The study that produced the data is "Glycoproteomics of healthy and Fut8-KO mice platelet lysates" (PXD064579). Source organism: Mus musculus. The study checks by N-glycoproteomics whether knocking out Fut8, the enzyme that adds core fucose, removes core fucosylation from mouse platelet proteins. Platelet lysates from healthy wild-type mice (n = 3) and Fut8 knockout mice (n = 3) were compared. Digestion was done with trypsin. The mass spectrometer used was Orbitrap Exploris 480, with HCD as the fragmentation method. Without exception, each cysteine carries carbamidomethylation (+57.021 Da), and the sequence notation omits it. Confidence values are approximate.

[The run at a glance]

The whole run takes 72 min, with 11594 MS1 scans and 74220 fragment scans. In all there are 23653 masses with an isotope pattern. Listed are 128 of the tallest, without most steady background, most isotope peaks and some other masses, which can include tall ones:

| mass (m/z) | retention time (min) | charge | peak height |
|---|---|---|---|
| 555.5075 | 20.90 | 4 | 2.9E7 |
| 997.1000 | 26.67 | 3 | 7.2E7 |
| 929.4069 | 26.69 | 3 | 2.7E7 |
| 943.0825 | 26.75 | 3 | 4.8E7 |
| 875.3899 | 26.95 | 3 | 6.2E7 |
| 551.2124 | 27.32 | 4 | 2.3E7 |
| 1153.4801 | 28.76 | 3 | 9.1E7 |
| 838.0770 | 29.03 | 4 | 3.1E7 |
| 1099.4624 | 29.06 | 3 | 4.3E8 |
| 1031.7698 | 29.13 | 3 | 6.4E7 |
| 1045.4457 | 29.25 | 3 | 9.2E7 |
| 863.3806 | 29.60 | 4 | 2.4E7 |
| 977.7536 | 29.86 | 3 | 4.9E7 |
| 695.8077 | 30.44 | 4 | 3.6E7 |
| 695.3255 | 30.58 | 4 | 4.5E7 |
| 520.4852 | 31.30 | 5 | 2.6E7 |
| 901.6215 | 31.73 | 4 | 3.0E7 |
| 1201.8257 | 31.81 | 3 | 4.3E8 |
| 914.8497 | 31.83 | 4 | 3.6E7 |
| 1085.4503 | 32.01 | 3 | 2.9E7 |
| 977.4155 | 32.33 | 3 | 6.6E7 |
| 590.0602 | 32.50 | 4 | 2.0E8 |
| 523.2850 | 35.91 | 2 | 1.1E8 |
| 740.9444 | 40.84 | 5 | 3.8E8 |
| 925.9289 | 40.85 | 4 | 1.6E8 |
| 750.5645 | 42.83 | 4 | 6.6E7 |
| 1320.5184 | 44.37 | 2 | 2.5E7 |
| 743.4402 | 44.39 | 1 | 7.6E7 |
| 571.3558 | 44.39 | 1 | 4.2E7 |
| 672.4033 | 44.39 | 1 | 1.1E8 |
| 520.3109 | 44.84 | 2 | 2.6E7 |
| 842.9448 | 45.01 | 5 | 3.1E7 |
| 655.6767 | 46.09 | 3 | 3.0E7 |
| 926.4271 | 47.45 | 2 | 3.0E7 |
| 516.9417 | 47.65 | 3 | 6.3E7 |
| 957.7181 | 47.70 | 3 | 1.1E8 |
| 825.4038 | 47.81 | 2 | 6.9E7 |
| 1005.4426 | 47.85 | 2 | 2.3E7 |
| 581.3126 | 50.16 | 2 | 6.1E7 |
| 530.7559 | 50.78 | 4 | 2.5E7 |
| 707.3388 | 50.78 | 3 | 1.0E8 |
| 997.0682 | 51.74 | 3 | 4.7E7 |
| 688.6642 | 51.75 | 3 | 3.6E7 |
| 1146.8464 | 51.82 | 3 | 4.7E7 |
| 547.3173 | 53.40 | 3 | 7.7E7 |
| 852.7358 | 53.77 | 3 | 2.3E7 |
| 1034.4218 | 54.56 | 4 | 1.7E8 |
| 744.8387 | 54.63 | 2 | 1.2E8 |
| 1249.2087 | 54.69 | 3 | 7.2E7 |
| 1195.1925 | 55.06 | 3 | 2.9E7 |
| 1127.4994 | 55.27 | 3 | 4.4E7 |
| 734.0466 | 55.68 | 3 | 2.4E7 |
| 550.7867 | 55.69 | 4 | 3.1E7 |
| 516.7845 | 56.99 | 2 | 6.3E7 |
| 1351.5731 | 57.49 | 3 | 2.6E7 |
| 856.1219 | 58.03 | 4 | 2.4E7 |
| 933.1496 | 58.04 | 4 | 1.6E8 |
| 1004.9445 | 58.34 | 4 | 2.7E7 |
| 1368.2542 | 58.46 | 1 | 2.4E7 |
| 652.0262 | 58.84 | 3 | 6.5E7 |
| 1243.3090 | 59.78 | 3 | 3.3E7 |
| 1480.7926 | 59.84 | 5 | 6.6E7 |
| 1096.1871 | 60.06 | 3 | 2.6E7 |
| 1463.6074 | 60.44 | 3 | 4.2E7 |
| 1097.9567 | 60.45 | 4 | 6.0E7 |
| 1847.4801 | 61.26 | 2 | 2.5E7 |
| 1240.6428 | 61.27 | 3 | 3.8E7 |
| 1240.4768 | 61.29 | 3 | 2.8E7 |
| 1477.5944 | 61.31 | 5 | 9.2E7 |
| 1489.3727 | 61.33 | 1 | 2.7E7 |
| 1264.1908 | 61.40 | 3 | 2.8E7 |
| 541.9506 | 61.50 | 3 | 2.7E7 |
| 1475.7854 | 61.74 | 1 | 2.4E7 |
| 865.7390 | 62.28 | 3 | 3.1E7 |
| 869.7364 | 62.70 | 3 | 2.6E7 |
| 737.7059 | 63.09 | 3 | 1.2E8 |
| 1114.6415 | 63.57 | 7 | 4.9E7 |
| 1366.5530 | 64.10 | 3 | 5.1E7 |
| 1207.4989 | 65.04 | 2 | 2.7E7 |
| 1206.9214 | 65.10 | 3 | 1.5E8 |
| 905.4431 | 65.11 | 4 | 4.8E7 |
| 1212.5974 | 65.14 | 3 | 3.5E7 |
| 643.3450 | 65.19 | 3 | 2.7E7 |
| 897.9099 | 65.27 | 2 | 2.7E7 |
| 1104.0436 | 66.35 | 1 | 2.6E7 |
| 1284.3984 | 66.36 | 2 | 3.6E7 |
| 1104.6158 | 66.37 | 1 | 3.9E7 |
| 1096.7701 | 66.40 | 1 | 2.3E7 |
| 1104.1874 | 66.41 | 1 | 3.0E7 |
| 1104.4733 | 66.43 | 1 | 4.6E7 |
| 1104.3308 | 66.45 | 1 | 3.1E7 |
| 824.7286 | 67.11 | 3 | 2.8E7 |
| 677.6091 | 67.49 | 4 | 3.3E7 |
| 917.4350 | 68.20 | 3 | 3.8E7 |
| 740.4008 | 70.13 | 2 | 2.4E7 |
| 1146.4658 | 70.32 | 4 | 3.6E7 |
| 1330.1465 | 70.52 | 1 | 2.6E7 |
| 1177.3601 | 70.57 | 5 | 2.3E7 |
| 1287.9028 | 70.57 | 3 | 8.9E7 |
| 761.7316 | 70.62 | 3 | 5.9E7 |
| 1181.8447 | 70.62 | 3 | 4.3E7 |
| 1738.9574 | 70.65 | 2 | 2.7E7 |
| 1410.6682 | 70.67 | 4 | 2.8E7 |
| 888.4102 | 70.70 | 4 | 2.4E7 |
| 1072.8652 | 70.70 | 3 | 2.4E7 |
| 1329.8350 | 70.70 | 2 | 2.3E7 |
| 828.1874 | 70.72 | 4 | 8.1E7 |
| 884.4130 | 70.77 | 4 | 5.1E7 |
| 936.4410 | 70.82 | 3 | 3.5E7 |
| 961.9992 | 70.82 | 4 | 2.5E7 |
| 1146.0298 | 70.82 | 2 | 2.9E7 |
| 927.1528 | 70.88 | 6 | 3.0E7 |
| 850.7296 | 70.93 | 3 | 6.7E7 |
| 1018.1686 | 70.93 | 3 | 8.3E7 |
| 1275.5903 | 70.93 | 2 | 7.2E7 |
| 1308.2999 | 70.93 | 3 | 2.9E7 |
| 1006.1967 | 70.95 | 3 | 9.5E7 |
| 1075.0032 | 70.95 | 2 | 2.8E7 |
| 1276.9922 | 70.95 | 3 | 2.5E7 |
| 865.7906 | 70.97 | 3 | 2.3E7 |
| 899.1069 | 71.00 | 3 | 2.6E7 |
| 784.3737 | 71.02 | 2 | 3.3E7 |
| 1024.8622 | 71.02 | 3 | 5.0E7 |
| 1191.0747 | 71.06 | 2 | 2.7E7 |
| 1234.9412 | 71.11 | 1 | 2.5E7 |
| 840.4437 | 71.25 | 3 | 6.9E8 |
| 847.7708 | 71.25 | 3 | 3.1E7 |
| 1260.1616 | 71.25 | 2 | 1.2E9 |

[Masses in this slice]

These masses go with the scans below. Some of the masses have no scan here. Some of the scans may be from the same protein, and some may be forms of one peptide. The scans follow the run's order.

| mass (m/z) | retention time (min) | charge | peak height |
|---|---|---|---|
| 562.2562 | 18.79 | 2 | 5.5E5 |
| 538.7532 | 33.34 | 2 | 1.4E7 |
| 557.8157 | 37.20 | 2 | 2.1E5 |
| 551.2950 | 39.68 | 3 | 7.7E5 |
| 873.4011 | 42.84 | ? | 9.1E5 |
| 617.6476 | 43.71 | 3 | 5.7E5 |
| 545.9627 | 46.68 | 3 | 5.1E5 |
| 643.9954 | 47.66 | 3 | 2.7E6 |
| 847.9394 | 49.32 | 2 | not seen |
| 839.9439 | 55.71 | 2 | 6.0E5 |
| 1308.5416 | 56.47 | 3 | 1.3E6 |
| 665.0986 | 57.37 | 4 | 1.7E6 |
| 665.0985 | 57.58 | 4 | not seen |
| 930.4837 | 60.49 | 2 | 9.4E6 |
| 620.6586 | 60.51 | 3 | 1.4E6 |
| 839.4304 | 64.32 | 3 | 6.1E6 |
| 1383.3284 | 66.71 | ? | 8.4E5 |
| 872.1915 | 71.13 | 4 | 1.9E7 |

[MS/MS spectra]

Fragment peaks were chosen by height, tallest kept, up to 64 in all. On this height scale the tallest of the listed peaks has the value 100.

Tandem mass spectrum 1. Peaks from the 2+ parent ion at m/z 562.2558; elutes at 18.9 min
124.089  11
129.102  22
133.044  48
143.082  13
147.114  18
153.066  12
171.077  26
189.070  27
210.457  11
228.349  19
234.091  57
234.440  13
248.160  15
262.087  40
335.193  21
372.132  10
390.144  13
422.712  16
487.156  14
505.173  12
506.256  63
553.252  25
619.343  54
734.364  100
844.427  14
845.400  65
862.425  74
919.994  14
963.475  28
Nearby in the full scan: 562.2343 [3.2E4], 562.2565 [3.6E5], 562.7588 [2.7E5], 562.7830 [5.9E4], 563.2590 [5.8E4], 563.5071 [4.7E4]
Assignments: 147.11 [y1 +K]; 248.16 [y2 +T]; 335.19 [y3 +S]; 506.26 [y5 +GN]; 619.34 [y6 +L]; 734.36 [y7 +D]; 862.43 [y8 +Q]; 963.48 [y9 +T]; 262.09 [b2 +CT]; 390.14 [b3 +Q]; 505.17 [b4 +D]; 129.10 [y1-H2O]; 844.43 [y8-H2O]; 845.40 [y8-NH3]; 422.71 [y8-H2O++]; 372.13 [b3-H2O]; 487.16 [b4-H2O]; 133.04 [a1]; 234.09 [a2]; 553.25 [prec-H2O++]
Peptide candidates:
#1 CTQDLGNSTK (firm, 99%)
Protein: Talin-1 (Tln1, P26039)

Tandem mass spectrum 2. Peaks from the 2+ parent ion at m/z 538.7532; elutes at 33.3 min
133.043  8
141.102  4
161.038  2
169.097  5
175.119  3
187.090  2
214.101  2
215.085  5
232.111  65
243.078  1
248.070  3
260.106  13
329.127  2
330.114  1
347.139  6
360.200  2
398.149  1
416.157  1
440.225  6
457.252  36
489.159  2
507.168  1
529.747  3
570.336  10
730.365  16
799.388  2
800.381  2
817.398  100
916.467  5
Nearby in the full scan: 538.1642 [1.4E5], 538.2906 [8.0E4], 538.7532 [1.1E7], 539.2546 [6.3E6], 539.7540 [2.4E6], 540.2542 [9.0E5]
Assignments: 175.12 [y1 +R]; 360.20 [y3 +GQ]; 457.25 [y4 +P]; 570.34 [y5 +L]; 730.37 [y6 +C]; 817.40 [y7 +S]; 916.47 [y8 +V]; 260.11 [b2 +CV]; 347.14 [b3 +S]; 507.17 [b4 +C]; 440.23 [y4-NH3]; 799.39 [y7-H2O]; 329.13 [b3-H2O]; 489.16 [b4-H2O]; 133.04 [a1]; 232.11 [a2]; 529.75 [prec-H2O++]; 248.07 [internal SC]
Peptide candidates:
#1 CVSCLPGQR (firm, 99%)
Protein: Talin-1 (Tln1, P26039)

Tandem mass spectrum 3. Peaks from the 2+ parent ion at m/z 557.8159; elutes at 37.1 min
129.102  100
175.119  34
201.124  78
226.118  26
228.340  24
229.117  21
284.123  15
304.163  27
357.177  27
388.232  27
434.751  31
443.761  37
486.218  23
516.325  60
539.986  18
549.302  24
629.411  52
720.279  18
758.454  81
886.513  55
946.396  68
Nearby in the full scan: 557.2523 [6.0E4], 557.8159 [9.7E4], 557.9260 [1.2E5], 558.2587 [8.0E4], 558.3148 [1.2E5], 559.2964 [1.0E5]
Assignments: 175.12 [y1 +R]; 388.23 [y4 +AAA]; 516.33 [y5 +K]; 629.41 [y6 +I]; 758.45 [y7 +E]; 886.51 [y8 +Q]; 443.76 [y8++]; 229.12 [b2 +DL]; 357.18 [b3 +Q]; 486.22 [b4 +E]; 434.75 [y8-H2O++]; 201.12 [a2]; 549.30 [prec-NH3++]
Peptide candidates:
#1 DLQEIKAAAR (firm, 99%)
Protein: Talin-1 (Tln1, P26039)

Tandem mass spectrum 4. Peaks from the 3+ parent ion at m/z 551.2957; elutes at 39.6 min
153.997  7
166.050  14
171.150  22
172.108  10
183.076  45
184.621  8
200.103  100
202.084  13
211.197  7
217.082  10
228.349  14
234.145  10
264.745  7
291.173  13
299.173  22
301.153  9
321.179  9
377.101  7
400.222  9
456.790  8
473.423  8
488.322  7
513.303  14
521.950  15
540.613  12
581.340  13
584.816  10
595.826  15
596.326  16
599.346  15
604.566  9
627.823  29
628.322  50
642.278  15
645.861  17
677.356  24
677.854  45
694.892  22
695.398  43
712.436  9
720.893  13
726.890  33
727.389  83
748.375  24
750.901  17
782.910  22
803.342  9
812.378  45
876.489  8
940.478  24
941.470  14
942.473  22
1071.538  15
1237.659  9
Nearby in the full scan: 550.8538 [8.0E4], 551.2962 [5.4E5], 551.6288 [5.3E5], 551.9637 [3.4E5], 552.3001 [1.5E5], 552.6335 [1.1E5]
Assignments: 234.15 [y2 +SK]; 321.18 [y3 +S]; 642.28 [y6 +SM[Oxidation]S]; 812.38 [y8 +GI]; 940.48 [y9 +K]; 627.82 [y12++ +SNL]; 677.36 [y13++ +V]; 726.89 [y14++ +V]; 200.10 [b2 +AQ]; 299.17 [b3 +V]; 595.83 [y12-CH4SO++]; 694.89 [y14-CH4SO++]; 183.08 [b2-NH3]; 172.11 [a2]; 301.15 [internal VSN]; 400.22 [internal VVSN]; 596.33 [y12-CH4SO++ iso1]
Peptide candidates:
#1 AQVVSNLKGISM[Oxidation]SSSK (firm, 99%)
Protein: Talin-1 (Tln1, P26039)

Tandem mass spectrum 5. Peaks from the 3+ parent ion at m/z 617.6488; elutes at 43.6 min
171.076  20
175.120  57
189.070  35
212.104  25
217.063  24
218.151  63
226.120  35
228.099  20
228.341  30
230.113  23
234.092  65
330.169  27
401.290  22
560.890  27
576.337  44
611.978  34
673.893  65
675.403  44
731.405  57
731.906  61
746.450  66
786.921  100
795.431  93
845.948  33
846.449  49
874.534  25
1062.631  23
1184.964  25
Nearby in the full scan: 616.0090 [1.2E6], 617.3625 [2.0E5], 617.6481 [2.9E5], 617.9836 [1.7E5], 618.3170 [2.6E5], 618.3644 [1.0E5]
Assignments: 218.15 [y2 +AK]; 576.34 [y6]; 675.40 [y7 +V]; 746.45 [y8 +A]; 874.53 [y9 +K]; 1062.63 [y11 +ST]; 673.89 [y14++ +LGN]; 731.41 [y15++ +D]; 795.43 [y16++ +Q]; 845.95 [y17++ +T]; 786.92 [y16-NH3++]; 234.09 [a2]; 611.98 [prec-NH3+++]; 212.10 [internal TQ-H2O]; 230.11 [internal TQ]; 731.91 [y15++ iso1]; 846.45 [y17++ iso1]
Peptide candidates:
#1 CTQDLGNSTKAVSSAIAK (firm, 99%)
Protein: Talin-1 (Tln1, P26039)

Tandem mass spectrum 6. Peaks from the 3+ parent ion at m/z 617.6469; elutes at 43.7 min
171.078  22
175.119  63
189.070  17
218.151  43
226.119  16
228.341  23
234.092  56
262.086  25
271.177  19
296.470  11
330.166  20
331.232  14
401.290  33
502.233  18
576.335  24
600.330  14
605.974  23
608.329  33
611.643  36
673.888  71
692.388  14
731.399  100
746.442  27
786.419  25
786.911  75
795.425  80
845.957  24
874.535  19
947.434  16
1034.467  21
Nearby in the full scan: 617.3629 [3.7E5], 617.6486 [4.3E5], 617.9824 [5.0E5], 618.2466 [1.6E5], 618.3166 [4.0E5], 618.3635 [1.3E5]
Same precursor as scan 5 and at about the same time. Shared peaks include that scan's y2, y6, y8, y9, y14++, y15++, y16++ and y17++.
Assignments: 218.15 [y2 +AK]; 331.23 [y3 +I]; 576.34 [y6 +SSA]; 746.44 [y8 +AV]; 874.54 [y9 +K]; 673.89 [y14++]; 731.40 [y15++ +D]; 795.43 [y16++ +Q]; 845.96 [y17++ +T]; 262.09 [b2 +CT]; 786.42 [y16-H2O++]; 786.91 [y16-NH3++]; 234.09 [a2]; 611.64 [prec-H2O+++]
Peptide candidates:
#1 CTQDLGNSTKAVSSAIAK (firm, 99%)
Protein: Talin-1 (Tln1, P26039)

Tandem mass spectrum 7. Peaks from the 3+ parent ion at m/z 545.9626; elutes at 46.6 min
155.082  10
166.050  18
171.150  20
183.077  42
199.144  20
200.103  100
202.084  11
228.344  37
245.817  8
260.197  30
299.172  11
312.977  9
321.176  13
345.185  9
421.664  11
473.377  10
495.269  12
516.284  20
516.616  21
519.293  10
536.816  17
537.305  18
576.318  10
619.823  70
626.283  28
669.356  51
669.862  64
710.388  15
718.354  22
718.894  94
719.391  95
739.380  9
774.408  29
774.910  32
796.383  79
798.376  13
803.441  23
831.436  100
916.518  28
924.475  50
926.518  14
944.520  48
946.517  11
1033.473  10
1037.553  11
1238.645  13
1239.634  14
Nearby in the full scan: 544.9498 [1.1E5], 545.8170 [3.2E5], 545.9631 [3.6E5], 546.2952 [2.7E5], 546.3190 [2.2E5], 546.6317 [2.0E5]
Compared with scan 4, the neutral mass is about 16.00 Da lighter. The peaks in common include scan 4's b2, b3 and y3. Moved by the same mass, divided by the ion's charge: that scan's y6 to 626.28, y8 to 796.38, y9 to 924.48, y12++ to 619.82, y13++ to 669.36.
Assignments: 321.18 [y3 +SSK]; 626.28 [y6 +SMS]; 739.38 [y7 +I]; 796.38 [y8 +G]; 924.48 [y9 +K]; 1037.55 [y10 +L]; 519.29 [y10++]; 576.32 [y11++ +N]; 1238.65 [y12 +S]; 619.82 [y12++]; 669.36 [y13++ +V]; 718.89 [y14++ +V]; 200.10 [b2 +AQ]; 299.17 [b3 +V]; 710.39 [y14-NH3++]; 774.41 [y15-NH3++]; 183.08 [b2-NH3]; 171.15 [internal VV-CO]; 199.14 [internal VV]; 202.08 [internal SN]; 669.86 [y13++ iso1]; 719.39 [y14++ iso1]; 774.91 [y15-NH3++ iso1]
Peptide candidates:
#1 AQVVSNLKGISMSSSK (firm, 99%)
Protein: Talin-1 (Tln1, P26039)

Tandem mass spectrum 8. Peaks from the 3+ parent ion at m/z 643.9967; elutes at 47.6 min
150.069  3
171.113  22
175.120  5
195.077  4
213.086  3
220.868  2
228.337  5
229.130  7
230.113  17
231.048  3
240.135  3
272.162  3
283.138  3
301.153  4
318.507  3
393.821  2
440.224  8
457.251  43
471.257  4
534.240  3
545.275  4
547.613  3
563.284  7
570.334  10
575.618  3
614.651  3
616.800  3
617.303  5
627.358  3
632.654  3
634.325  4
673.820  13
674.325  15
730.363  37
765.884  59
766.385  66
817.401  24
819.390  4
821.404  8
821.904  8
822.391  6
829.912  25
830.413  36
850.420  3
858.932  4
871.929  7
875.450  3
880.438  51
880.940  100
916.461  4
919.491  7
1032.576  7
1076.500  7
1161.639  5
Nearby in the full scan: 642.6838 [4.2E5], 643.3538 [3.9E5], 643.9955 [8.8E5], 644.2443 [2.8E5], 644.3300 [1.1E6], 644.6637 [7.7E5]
Compared with scan 2, the neutral mass is about 853.48 Da heavier. The peaks in common include that scan's y1, y4, y5, y6, y7 and y8.
Assignments: 175.12 [y1 +R]; 457.25 [y4 +PGQ]; 229.13 [y4++]; 570.33 [y5 +L]; 730.36 [y6 +C]; 817.40 [y7 +S]; 916.46 [y8 +V]; 1076.50 [y9 +C]; 616.80 [y10++ +R]; 673.82 [y11++ +N]; 765.88 [y13++ +AL]; 829.91 [y14++ +Q]; 880.44 [y15++ +T]; 171.11 [b2 +AV]; 272.16 [b3 +T]; 471.26 [b5 +QA]; 440.22 [y4-NH3]; 821.40 [y14-NH3++]; 871.93 [y15-NH3++]; 230.11 [internal TQ]; 283.14 [internal PGQ]; 301.15 [internal TQA]; 674.33 [y11++ iso1]; 766.39 [y13++ iso1]; 821.90 [y14-NH3++ iso1]; 830.41 [y14++ iso1]; 880.94 [y15++ iso1]
Peptide candidates:
#1 AVTQALNRCVSCLPGQR (firm, 99%)
Protein: Talin-1 (Tln1, P26039)

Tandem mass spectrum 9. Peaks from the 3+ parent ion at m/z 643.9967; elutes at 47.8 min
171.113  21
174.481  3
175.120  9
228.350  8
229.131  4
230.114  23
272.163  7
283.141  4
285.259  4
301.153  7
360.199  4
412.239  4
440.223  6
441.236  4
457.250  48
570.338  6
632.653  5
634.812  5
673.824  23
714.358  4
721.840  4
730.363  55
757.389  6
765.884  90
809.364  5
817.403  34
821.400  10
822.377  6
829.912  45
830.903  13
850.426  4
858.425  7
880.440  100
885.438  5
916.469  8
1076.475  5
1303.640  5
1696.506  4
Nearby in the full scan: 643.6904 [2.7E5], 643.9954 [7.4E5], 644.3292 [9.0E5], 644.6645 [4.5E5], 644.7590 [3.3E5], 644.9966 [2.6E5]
Same precursor as scan 8 and at about the same time. The peaks in common include that scan's y5, y6, y7, y8, y11++, y13++, y14++ and y15++.
Assignments: 175.12 [y1 +R]; 360.20 [y3 +GQ]; 457.25 [y4 +P]; 229.13 [y4++]; 570.34 [y5 +L]; 730.36 [y6 +C]; 817.40 [y7 +S]; 916.47 [y8 +V]; 673.82 [y11++ +NRC]; 765.88 [y13++ +AL]; 829.91 [y14++ +Q]; 880.44 [y15++ +T]; 171.11 [b2 +AV]; 272.16 [b3 +T]; 440.22 [y4-NH3]; 721.84 [y12-NH3++]; 821.40 [y14-NH3++]; 230.11 [internal TQ]; 283.14 [internal PGQ]; 301.15 [internal TQA]
Peptide candidates:
#1 AVTQALNRCVSCLPGQR (firm, 99%)
Protein: Talin-1 (Tln1, P26039)

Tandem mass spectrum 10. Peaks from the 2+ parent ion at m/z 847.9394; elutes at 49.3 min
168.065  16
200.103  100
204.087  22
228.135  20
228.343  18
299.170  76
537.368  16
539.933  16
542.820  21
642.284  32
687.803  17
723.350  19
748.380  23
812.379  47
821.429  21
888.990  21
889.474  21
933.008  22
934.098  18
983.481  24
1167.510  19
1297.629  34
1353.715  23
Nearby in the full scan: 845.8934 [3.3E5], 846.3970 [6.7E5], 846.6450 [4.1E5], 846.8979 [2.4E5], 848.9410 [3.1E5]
Assignments: 642.28 [y6]; 812.38 [y8 +GI]; 983.48 [y9 +K[Carbamyl]]; 1297.63 [y12 +SNL]; 748.38 [y14++ +VV]; 200.10 [b2 +AQ]; 299.17 [b3 +V]; 228.14 [internal QV]
Peptide candidates:
#1 AQVVSNLK[Carbamyl]GISM[Oxidation]SSSK (tentative, 40%)
Protein: Talin-1 (Tln1, P26039), if the peptide is right

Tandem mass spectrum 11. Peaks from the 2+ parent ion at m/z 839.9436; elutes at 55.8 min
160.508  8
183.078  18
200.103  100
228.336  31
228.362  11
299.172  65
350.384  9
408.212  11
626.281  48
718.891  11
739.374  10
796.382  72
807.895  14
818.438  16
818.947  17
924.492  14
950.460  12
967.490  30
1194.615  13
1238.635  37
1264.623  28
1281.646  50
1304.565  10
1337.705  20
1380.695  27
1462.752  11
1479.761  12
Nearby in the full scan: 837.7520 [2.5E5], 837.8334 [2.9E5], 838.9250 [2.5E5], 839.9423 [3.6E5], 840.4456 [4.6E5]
Compared with scan 7, this peptide measures about 43.01 Da heavier. Recurring here: scan 7's b2, b3, y6, y7 and y8. Moved by the same mass: scan 7's y9 to 967.49, y12 to 1281.65.
Assignments: 408.21 [y4]; 626.28 [y6 +SM]; 739.37 [y7 +I]; 796.38 [y8 +G]; 967.49 [y9 +K[Carbamyl]]; 1194.62 [y11 +NL]; 1281.65 [y12 +S]; 1380.70 [y13 +V]; 200.10 [b2 +AQ]; 299.17 [b3 +V]; 950.46 [y9-NH3]; 1264.62 [y12-NH3]; 1462.75 [y14-NH3]; 183.08 [b2-NH3]
Peptide candidates:
#1 AQVVSNLK[Carbamyl]GISMSSSK (good, 90%)
Protein: Talin-1 (Tln1, P26039)

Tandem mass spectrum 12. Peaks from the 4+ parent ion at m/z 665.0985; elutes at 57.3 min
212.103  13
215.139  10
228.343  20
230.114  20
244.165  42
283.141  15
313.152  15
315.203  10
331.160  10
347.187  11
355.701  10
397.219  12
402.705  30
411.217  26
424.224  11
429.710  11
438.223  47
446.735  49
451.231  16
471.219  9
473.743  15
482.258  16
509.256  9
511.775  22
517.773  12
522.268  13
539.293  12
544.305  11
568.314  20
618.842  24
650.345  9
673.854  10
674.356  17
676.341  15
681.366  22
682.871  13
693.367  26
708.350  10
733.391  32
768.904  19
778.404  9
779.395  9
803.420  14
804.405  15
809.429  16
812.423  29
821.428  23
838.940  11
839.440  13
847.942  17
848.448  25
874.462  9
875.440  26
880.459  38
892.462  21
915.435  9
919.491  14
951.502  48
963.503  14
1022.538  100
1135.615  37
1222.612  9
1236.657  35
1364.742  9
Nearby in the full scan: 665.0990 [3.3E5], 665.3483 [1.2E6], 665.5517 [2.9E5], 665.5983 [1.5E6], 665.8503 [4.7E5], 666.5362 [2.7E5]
Assignments: 244.17 [y2 +PK]; 315.20 [y3 +A]; 544.31 [y6 +AAS]; 681.37 [y7 +H]; 809.43 [y8 +Q]; 880.46 [y9 +A]; 951.50 [y10 +A]; 1022.54 [y11 +A]; 511.78 [y11++]; 1135.62 [y12 +I]; 568.31 [y12++]; 1236.66 [y13 +T]; 618.84 [y13++]; 1364.74 [y14 +Q]; 682.87 [y14++]; 733.39 [y15++ +T]; 768.90 [y16++ +A]; 812.42 [y17++ +S]; 847.94 [y18++ +A]; 451.23 [b4]; 522.27 [b5 +A]; 693.37 [b6 +K[Carbamyl]]; 347.19 [b6++]; 821.43 [b7 +Q]; 411.22 [b7++]; 892.46 [b8 +A]; 446.74 [b8++]; 963.50 [b9 +A]; 482.26 [b9++]; 517.77 [b10++ +A]; 673.85 [y14-H2O++]; 674.36 [y14-NH3++]; 838.94 [y18-H2O++]; 839.44 [y18-NH3++]; 676.34 [b6-NH3]; 803.42 [b7-H2O]; 804.41 [b7-NH3]; 402.71 [b7-NH3++]; 874.46 [b8-H2O]; 875.44 [b8-NH3]; 438.22 [b8-NH3++]; 473.74 [b9-NH3++]; 509.26 [b10-NH3++]; 215.14 [a2]; 212.10 [internal TQ-H2O]; 230.11 [internal TQ]; 313.15 [internal TQT-H2O]; 331.16 [internal TQT]; 848.45 [y18++ iso1]
Peptide candidates:
#1 LEHAAK[Carbamyl]QAAASATQTIAAAQHAASAPK (good, 90%)
Protein: Talin-1 (Tln1, P26039)

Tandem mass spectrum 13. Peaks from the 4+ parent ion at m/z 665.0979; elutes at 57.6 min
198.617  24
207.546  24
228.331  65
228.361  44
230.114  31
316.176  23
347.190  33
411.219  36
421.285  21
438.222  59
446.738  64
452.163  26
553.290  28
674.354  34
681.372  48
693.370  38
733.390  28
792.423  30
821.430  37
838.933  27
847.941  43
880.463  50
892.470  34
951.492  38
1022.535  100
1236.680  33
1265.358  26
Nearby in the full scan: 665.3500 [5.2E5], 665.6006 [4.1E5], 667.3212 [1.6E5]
Assignments: 681.37 [y7]; 880.46 [y9 +AQ]; 951.49 [y10 +A]; 1022.54 [y11 +A]; 1236.68 [y13 +TI]; 733.39 [y15++ +TQ]; 847.94 [y18++ +ASA]; 693.37 [b6]; 347.19 [b6++]; 821.43 [b7 +Q]; 411.22 [b7++]; 892.47 [b8 +A]; 446.74 [b8++]; 674.35 [y14-NH3++]; 838.93 [y18-H2O++]; 438.22 [b8-NH3++]; 230.11 [internal TQ]
Peptide candidates:
#1 LEHAAK[Carbamyl]QAAASATQTIAAAQHAASAPK (tentative, 40%)
Protein: Talin-1 (Tln1, P26039), if the peptide is right

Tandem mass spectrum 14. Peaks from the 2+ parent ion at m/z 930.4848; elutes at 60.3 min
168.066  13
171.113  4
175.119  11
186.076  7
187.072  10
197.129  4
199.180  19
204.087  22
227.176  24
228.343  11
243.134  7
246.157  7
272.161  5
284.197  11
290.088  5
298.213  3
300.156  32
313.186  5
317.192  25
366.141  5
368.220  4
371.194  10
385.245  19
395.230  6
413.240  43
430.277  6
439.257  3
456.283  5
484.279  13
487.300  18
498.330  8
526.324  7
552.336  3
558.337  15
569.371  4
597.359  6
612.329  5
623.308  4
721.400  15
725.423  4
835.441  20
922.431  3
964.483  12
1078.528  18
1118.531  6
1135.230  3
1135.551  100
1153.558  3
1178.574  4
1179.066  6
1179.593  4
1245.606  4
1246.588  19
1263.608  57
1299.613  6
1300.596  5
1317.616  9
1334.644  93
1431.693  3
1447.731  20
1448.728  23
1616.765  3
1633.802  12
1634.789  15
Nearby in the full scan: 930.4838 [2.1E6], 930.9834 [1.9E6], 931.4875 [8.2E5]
Assignments: 175.12 [y1 +R]; 246.16 [y2 +A]; 317.19 [y3 +A]; 430.28 [y4 +I]; 487.30 [y5 +G]; 558.34 [y6 +A]; 721.40 [y7 +Y]; 835.44 [y8 +N]; 964.48 [y9 +E]; 1078.53 [y10 +N]; 1135.55 [y11 +G]; 1263.61 [y12 +Q]; 1334.64 [y13 +A]; 1447.73 [y14 +I]; 1633.80 [y16 +GE]; 227.18 [b2 +LL]; 284.20 [b3 +G]; 413.24 [b4 +E]; 526.32 [b5 +I]; 597.36 [b6 +A]; 725.42 [b7 +Q]; 1118.53 [y11-NH3]; 1245.61 [y12-H2O]; 1246.59 [y12-NH3]; 623.31 [y12-H2O++]; 1317.62 [y13-NH3]; 1616.77 [y16-NH3]; 395.23 [b4-H2O]; 199.18 [a2]; 385.25 [a4]; 498.33 [a5]; 171.11 [internal LG]; 187.07 [internal GE]; 243.13 [internal EI]; 300.16 [internal LGE]; 313.19 [internal IAQ]; 371.19 [internal GEIA]; 1448.73 [y14 iso1]
Peptide candidates:
#1 LLGEIAQGNENYAGIAAR (firm, 99%)
Protein: Talin-1 (Tln1, P26039)

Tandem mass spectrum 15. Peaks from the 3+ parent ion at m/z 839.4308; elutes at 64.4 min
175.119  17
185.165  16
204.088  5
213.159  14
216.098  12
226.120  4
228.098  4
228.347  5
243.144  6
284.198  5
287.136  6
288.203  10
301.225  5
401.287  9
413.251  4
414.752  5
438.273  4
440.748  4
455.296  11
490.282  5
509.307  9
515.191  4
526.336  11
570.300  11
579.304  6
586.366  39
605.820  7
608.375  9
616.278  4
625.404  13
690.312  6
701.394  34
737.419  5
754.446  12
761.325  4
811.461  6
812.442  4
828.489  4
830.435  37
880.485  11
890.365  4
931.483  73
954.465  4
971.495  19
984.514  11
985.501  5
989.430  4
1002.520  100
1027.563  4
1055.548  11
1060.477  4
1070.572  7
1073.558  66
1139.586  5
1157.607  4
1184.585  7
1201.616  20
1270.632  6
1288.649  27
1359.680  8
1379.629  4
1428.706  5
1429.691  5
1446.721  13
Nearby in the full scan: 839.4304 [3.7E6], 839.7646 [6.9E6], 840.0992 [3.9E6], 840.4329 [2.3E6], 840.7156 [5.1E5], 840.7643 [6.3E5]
Assignments: 175.12 [y1 +R]; 288.20 [y2 +L]; 401.29 [y3 +L]; 586.37 [y5 +GQ]; 701.39 [y6 +D]; 830.44 [y7 +E]; 931.48 [y8 +T]; 1002.52 [y9 +A]; 1073.56 [y10 +A]; 1201.62 [y11 +Q]; 1288.65 [y12 +S]; 1359.68 [y13 +A]; 1446.72 [y14 +S]; 213.16 [b2 +LV]; 284.20 [b3 +A]; 455.30 [b4 +K[Carbamyl]]; 526.34 [b5 +A]; 625.40 [b6 +V]; 754.45 [b7 +E]; 811.46 [b8 +G]; 971.50 [b9 +C]; 1070.57 [b10 +V]; 1157.61 [b11 +S]; 579.30 [b11++]; 984.51 [y9-H2O]; 985.50 [y9-NH3]; 1055.55 [y10-H2O]; 1184.59 [y11-NH3]; 1270.63 [y12-H2O]; 1428.71 [y14-H2O]; 1429.69 [y14-NH3]; 438.27 [b4-NH3]; 509.31 [b5-NH3]; 608.38 [b6-NH3]; 737.42 [b7-NH3]; 954.47 [b9-NH3]; 1139.59 [b11-H2O]; 570.30 [b11-H2O++]; 605.82 [b12-H2O++]; 185.17 [a2]; 216.10 [internal SQ]; 243.14 [internal AK[Carbamyl]]; 287.14 [internal ASQ]; 413.25 [internal VAK[Carbamyl]A]
Peptide candidates:
#1 LVAK[Carbamyl]AVEGCVSASQAATEDGQLLR (good, 90%)
Protein: Talin-1 (Tln1, P26039)

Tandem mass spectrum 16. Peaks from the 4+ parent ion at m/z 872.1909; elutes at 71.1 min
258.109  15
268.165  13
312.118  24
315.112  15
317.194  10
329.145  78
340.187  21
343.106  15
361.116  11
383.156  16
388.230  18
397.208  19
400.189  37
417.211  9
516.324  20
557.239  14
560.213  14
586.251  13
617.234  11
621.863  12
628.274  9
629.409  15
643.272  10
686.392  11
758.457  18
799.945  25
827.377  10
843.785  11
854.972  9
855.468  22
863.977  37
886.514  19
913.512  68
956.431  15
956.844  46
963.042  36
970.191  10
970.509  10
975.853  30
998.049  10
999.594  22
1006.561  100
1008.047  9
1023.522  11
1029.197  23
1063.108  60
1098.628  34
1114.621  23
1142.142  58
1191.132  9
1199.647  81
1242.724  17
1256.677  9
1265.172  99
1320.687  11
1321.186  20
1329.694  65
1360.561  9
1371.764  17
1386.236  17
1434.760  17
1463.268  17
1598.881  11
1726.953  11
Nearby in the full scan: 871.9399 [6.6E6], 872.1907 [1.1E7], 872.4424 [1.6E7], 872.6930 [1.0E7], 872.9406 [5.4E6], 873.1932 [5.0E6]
Assignments: 317.19 [y3 +AAR]; 388.23 [y4 +A]; 516.32 [y5 +K]; 629.41 [y6 +I]; 758.46 [y7 +E]; 886.51 [y8 +Q]; 999.59 [y9 +L]; 1114.62 [y10 +D]; 1242.72 [y11 +K]; 621.86 [y11++]; 1371.76 [y12 +E]; 686.39 [y12++]; 1598.88 [y14 +NL]; 799.95 [y14++]; 1726.95 [y15 +Q]; 863.98 [y15++]; 913.51 [y16++ +V]; 963.04 [y17++ +V]; 1006.56 [y18++ +S]; 1063.11 [y19++ +L]; 1098.63 [y20++ +A]; 1142.14 [y21++ +S]; 1199.65 [y22++ +D]; 1265.17 [y23++ +M]; 843.79 [y23+++]; 1329.69 [y24++ +E]; 1386.24 [y25++ +L]; 1434.76 [y26++ +P]; 956.84 [y26+++]; 1463.27 [y27++ +G]; 975.85 [y27+++]; 1029.20 [y28+++ +C]; 329.15 [b3 +AQE]; 400.19 [b4 +A]; 560.21 [b5 +C]; 617.23 [b6 +G]; 827.38 [b8 +PL]; 956.43 [b9 +E]; 1360.56 [b13]; 854.97 [y15-H2O++]; 855.47 [y15-NH3++]; 998.05 [y18-NH3++]; 1191.13 [y22-NH3++]; 1256.68 [y23-NH3++]; 1320.69 [y24-H2O++]; 1321.19 [y24-NH3++]; 312.12 [b3-NH3]; 383.16 [b4-NH3]; 258.11 [internal QE]; 268.17 [internal GPL]; 315.11 [internal CGP]; 340.19 [internal PLE]; 343.11 [internal EAC-H2O]; 361.12 [internal EAC]; 397.21 [internal GPLE]; 586.25 [internal PLEMD]
Peptide candidates:
#1 AQEACGPLEMDSALSVVQNLEKDLQEIKAAAR via the M+1 peak (firm, 99%)
Protein: Talin-1 (Tln1, P26039)

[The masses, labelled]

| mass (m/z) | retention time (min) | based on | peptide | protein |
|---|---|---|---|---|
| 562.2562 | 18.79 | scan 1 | CTQDLGNSTK | Tln1 |
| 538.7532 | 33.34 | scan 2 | CVSCLPGQR | Tln1 |
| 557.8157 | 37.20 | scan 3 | DLQEIKAAAR | Tln1 |
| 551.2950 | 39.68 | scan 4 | AQVVSNLKGISM[Oxidation]SSSK | Tln1 |
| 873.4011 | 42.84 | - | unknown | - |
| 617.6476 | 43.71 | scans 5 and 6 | CTQDLGNSTKAVSSAIAK | Tln1 |
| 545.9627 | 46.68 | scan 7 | AQVVSNLKGISMSSSK | Tln1 |
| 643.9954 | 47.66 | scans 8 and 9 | AVTQALNRCVSCLPGQR | Tln1 |
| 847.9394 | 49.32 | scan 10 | AQVVSNLK[Carbamyl]GISM[Oxidation]SSSK (only a guess) | Tln1, if the peptide is right |
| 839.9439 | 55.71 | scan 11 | AQVVSNLK[Carbamyl]GISMSSSK | Tln1 |
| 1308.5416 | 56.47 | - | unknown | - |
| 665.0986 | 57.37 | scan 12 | LEHAAK[Carbamyl]QAAASATQTIAAAQHAASAPK | Tln1 |
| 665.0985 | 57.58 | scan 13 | LEHAAK[Carbamyl]QAAASATQTIAAAQHAASAPK (only a guess) | Tln1, if the peptide is right |
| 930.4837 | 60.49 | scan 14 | LLGEIAQGNENYAGIAAR | Tln1 |
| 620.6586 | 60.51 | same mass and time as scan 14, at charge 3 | LLGEIAQGNENYAGIAAR | Tln1 |
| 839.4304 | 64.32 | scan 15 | LVAK[Carbamyl]AVEGCVSASQAATEDGQLLR | Tln1 |
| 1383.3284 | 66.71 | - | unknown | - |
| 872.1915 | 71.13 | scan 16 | AQEACGPLEMDSALSVVQNLEKDLQEIKAAAR via the M+1 peak | Tln1 |

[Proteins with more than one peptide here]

- Scans 1, 2, 3, 4, 5, 6, 7, 8, 9, 11, 12, 14, 15 and 16: 10 peptides of Talin-1 (Tln1, P26039). These scans cover residues 742-765, 917-943, 1041-1072, 1087-1122, 1191-1207 and 1299-1314 of its 2541 residues. Scans 10 and 13 may belong here too.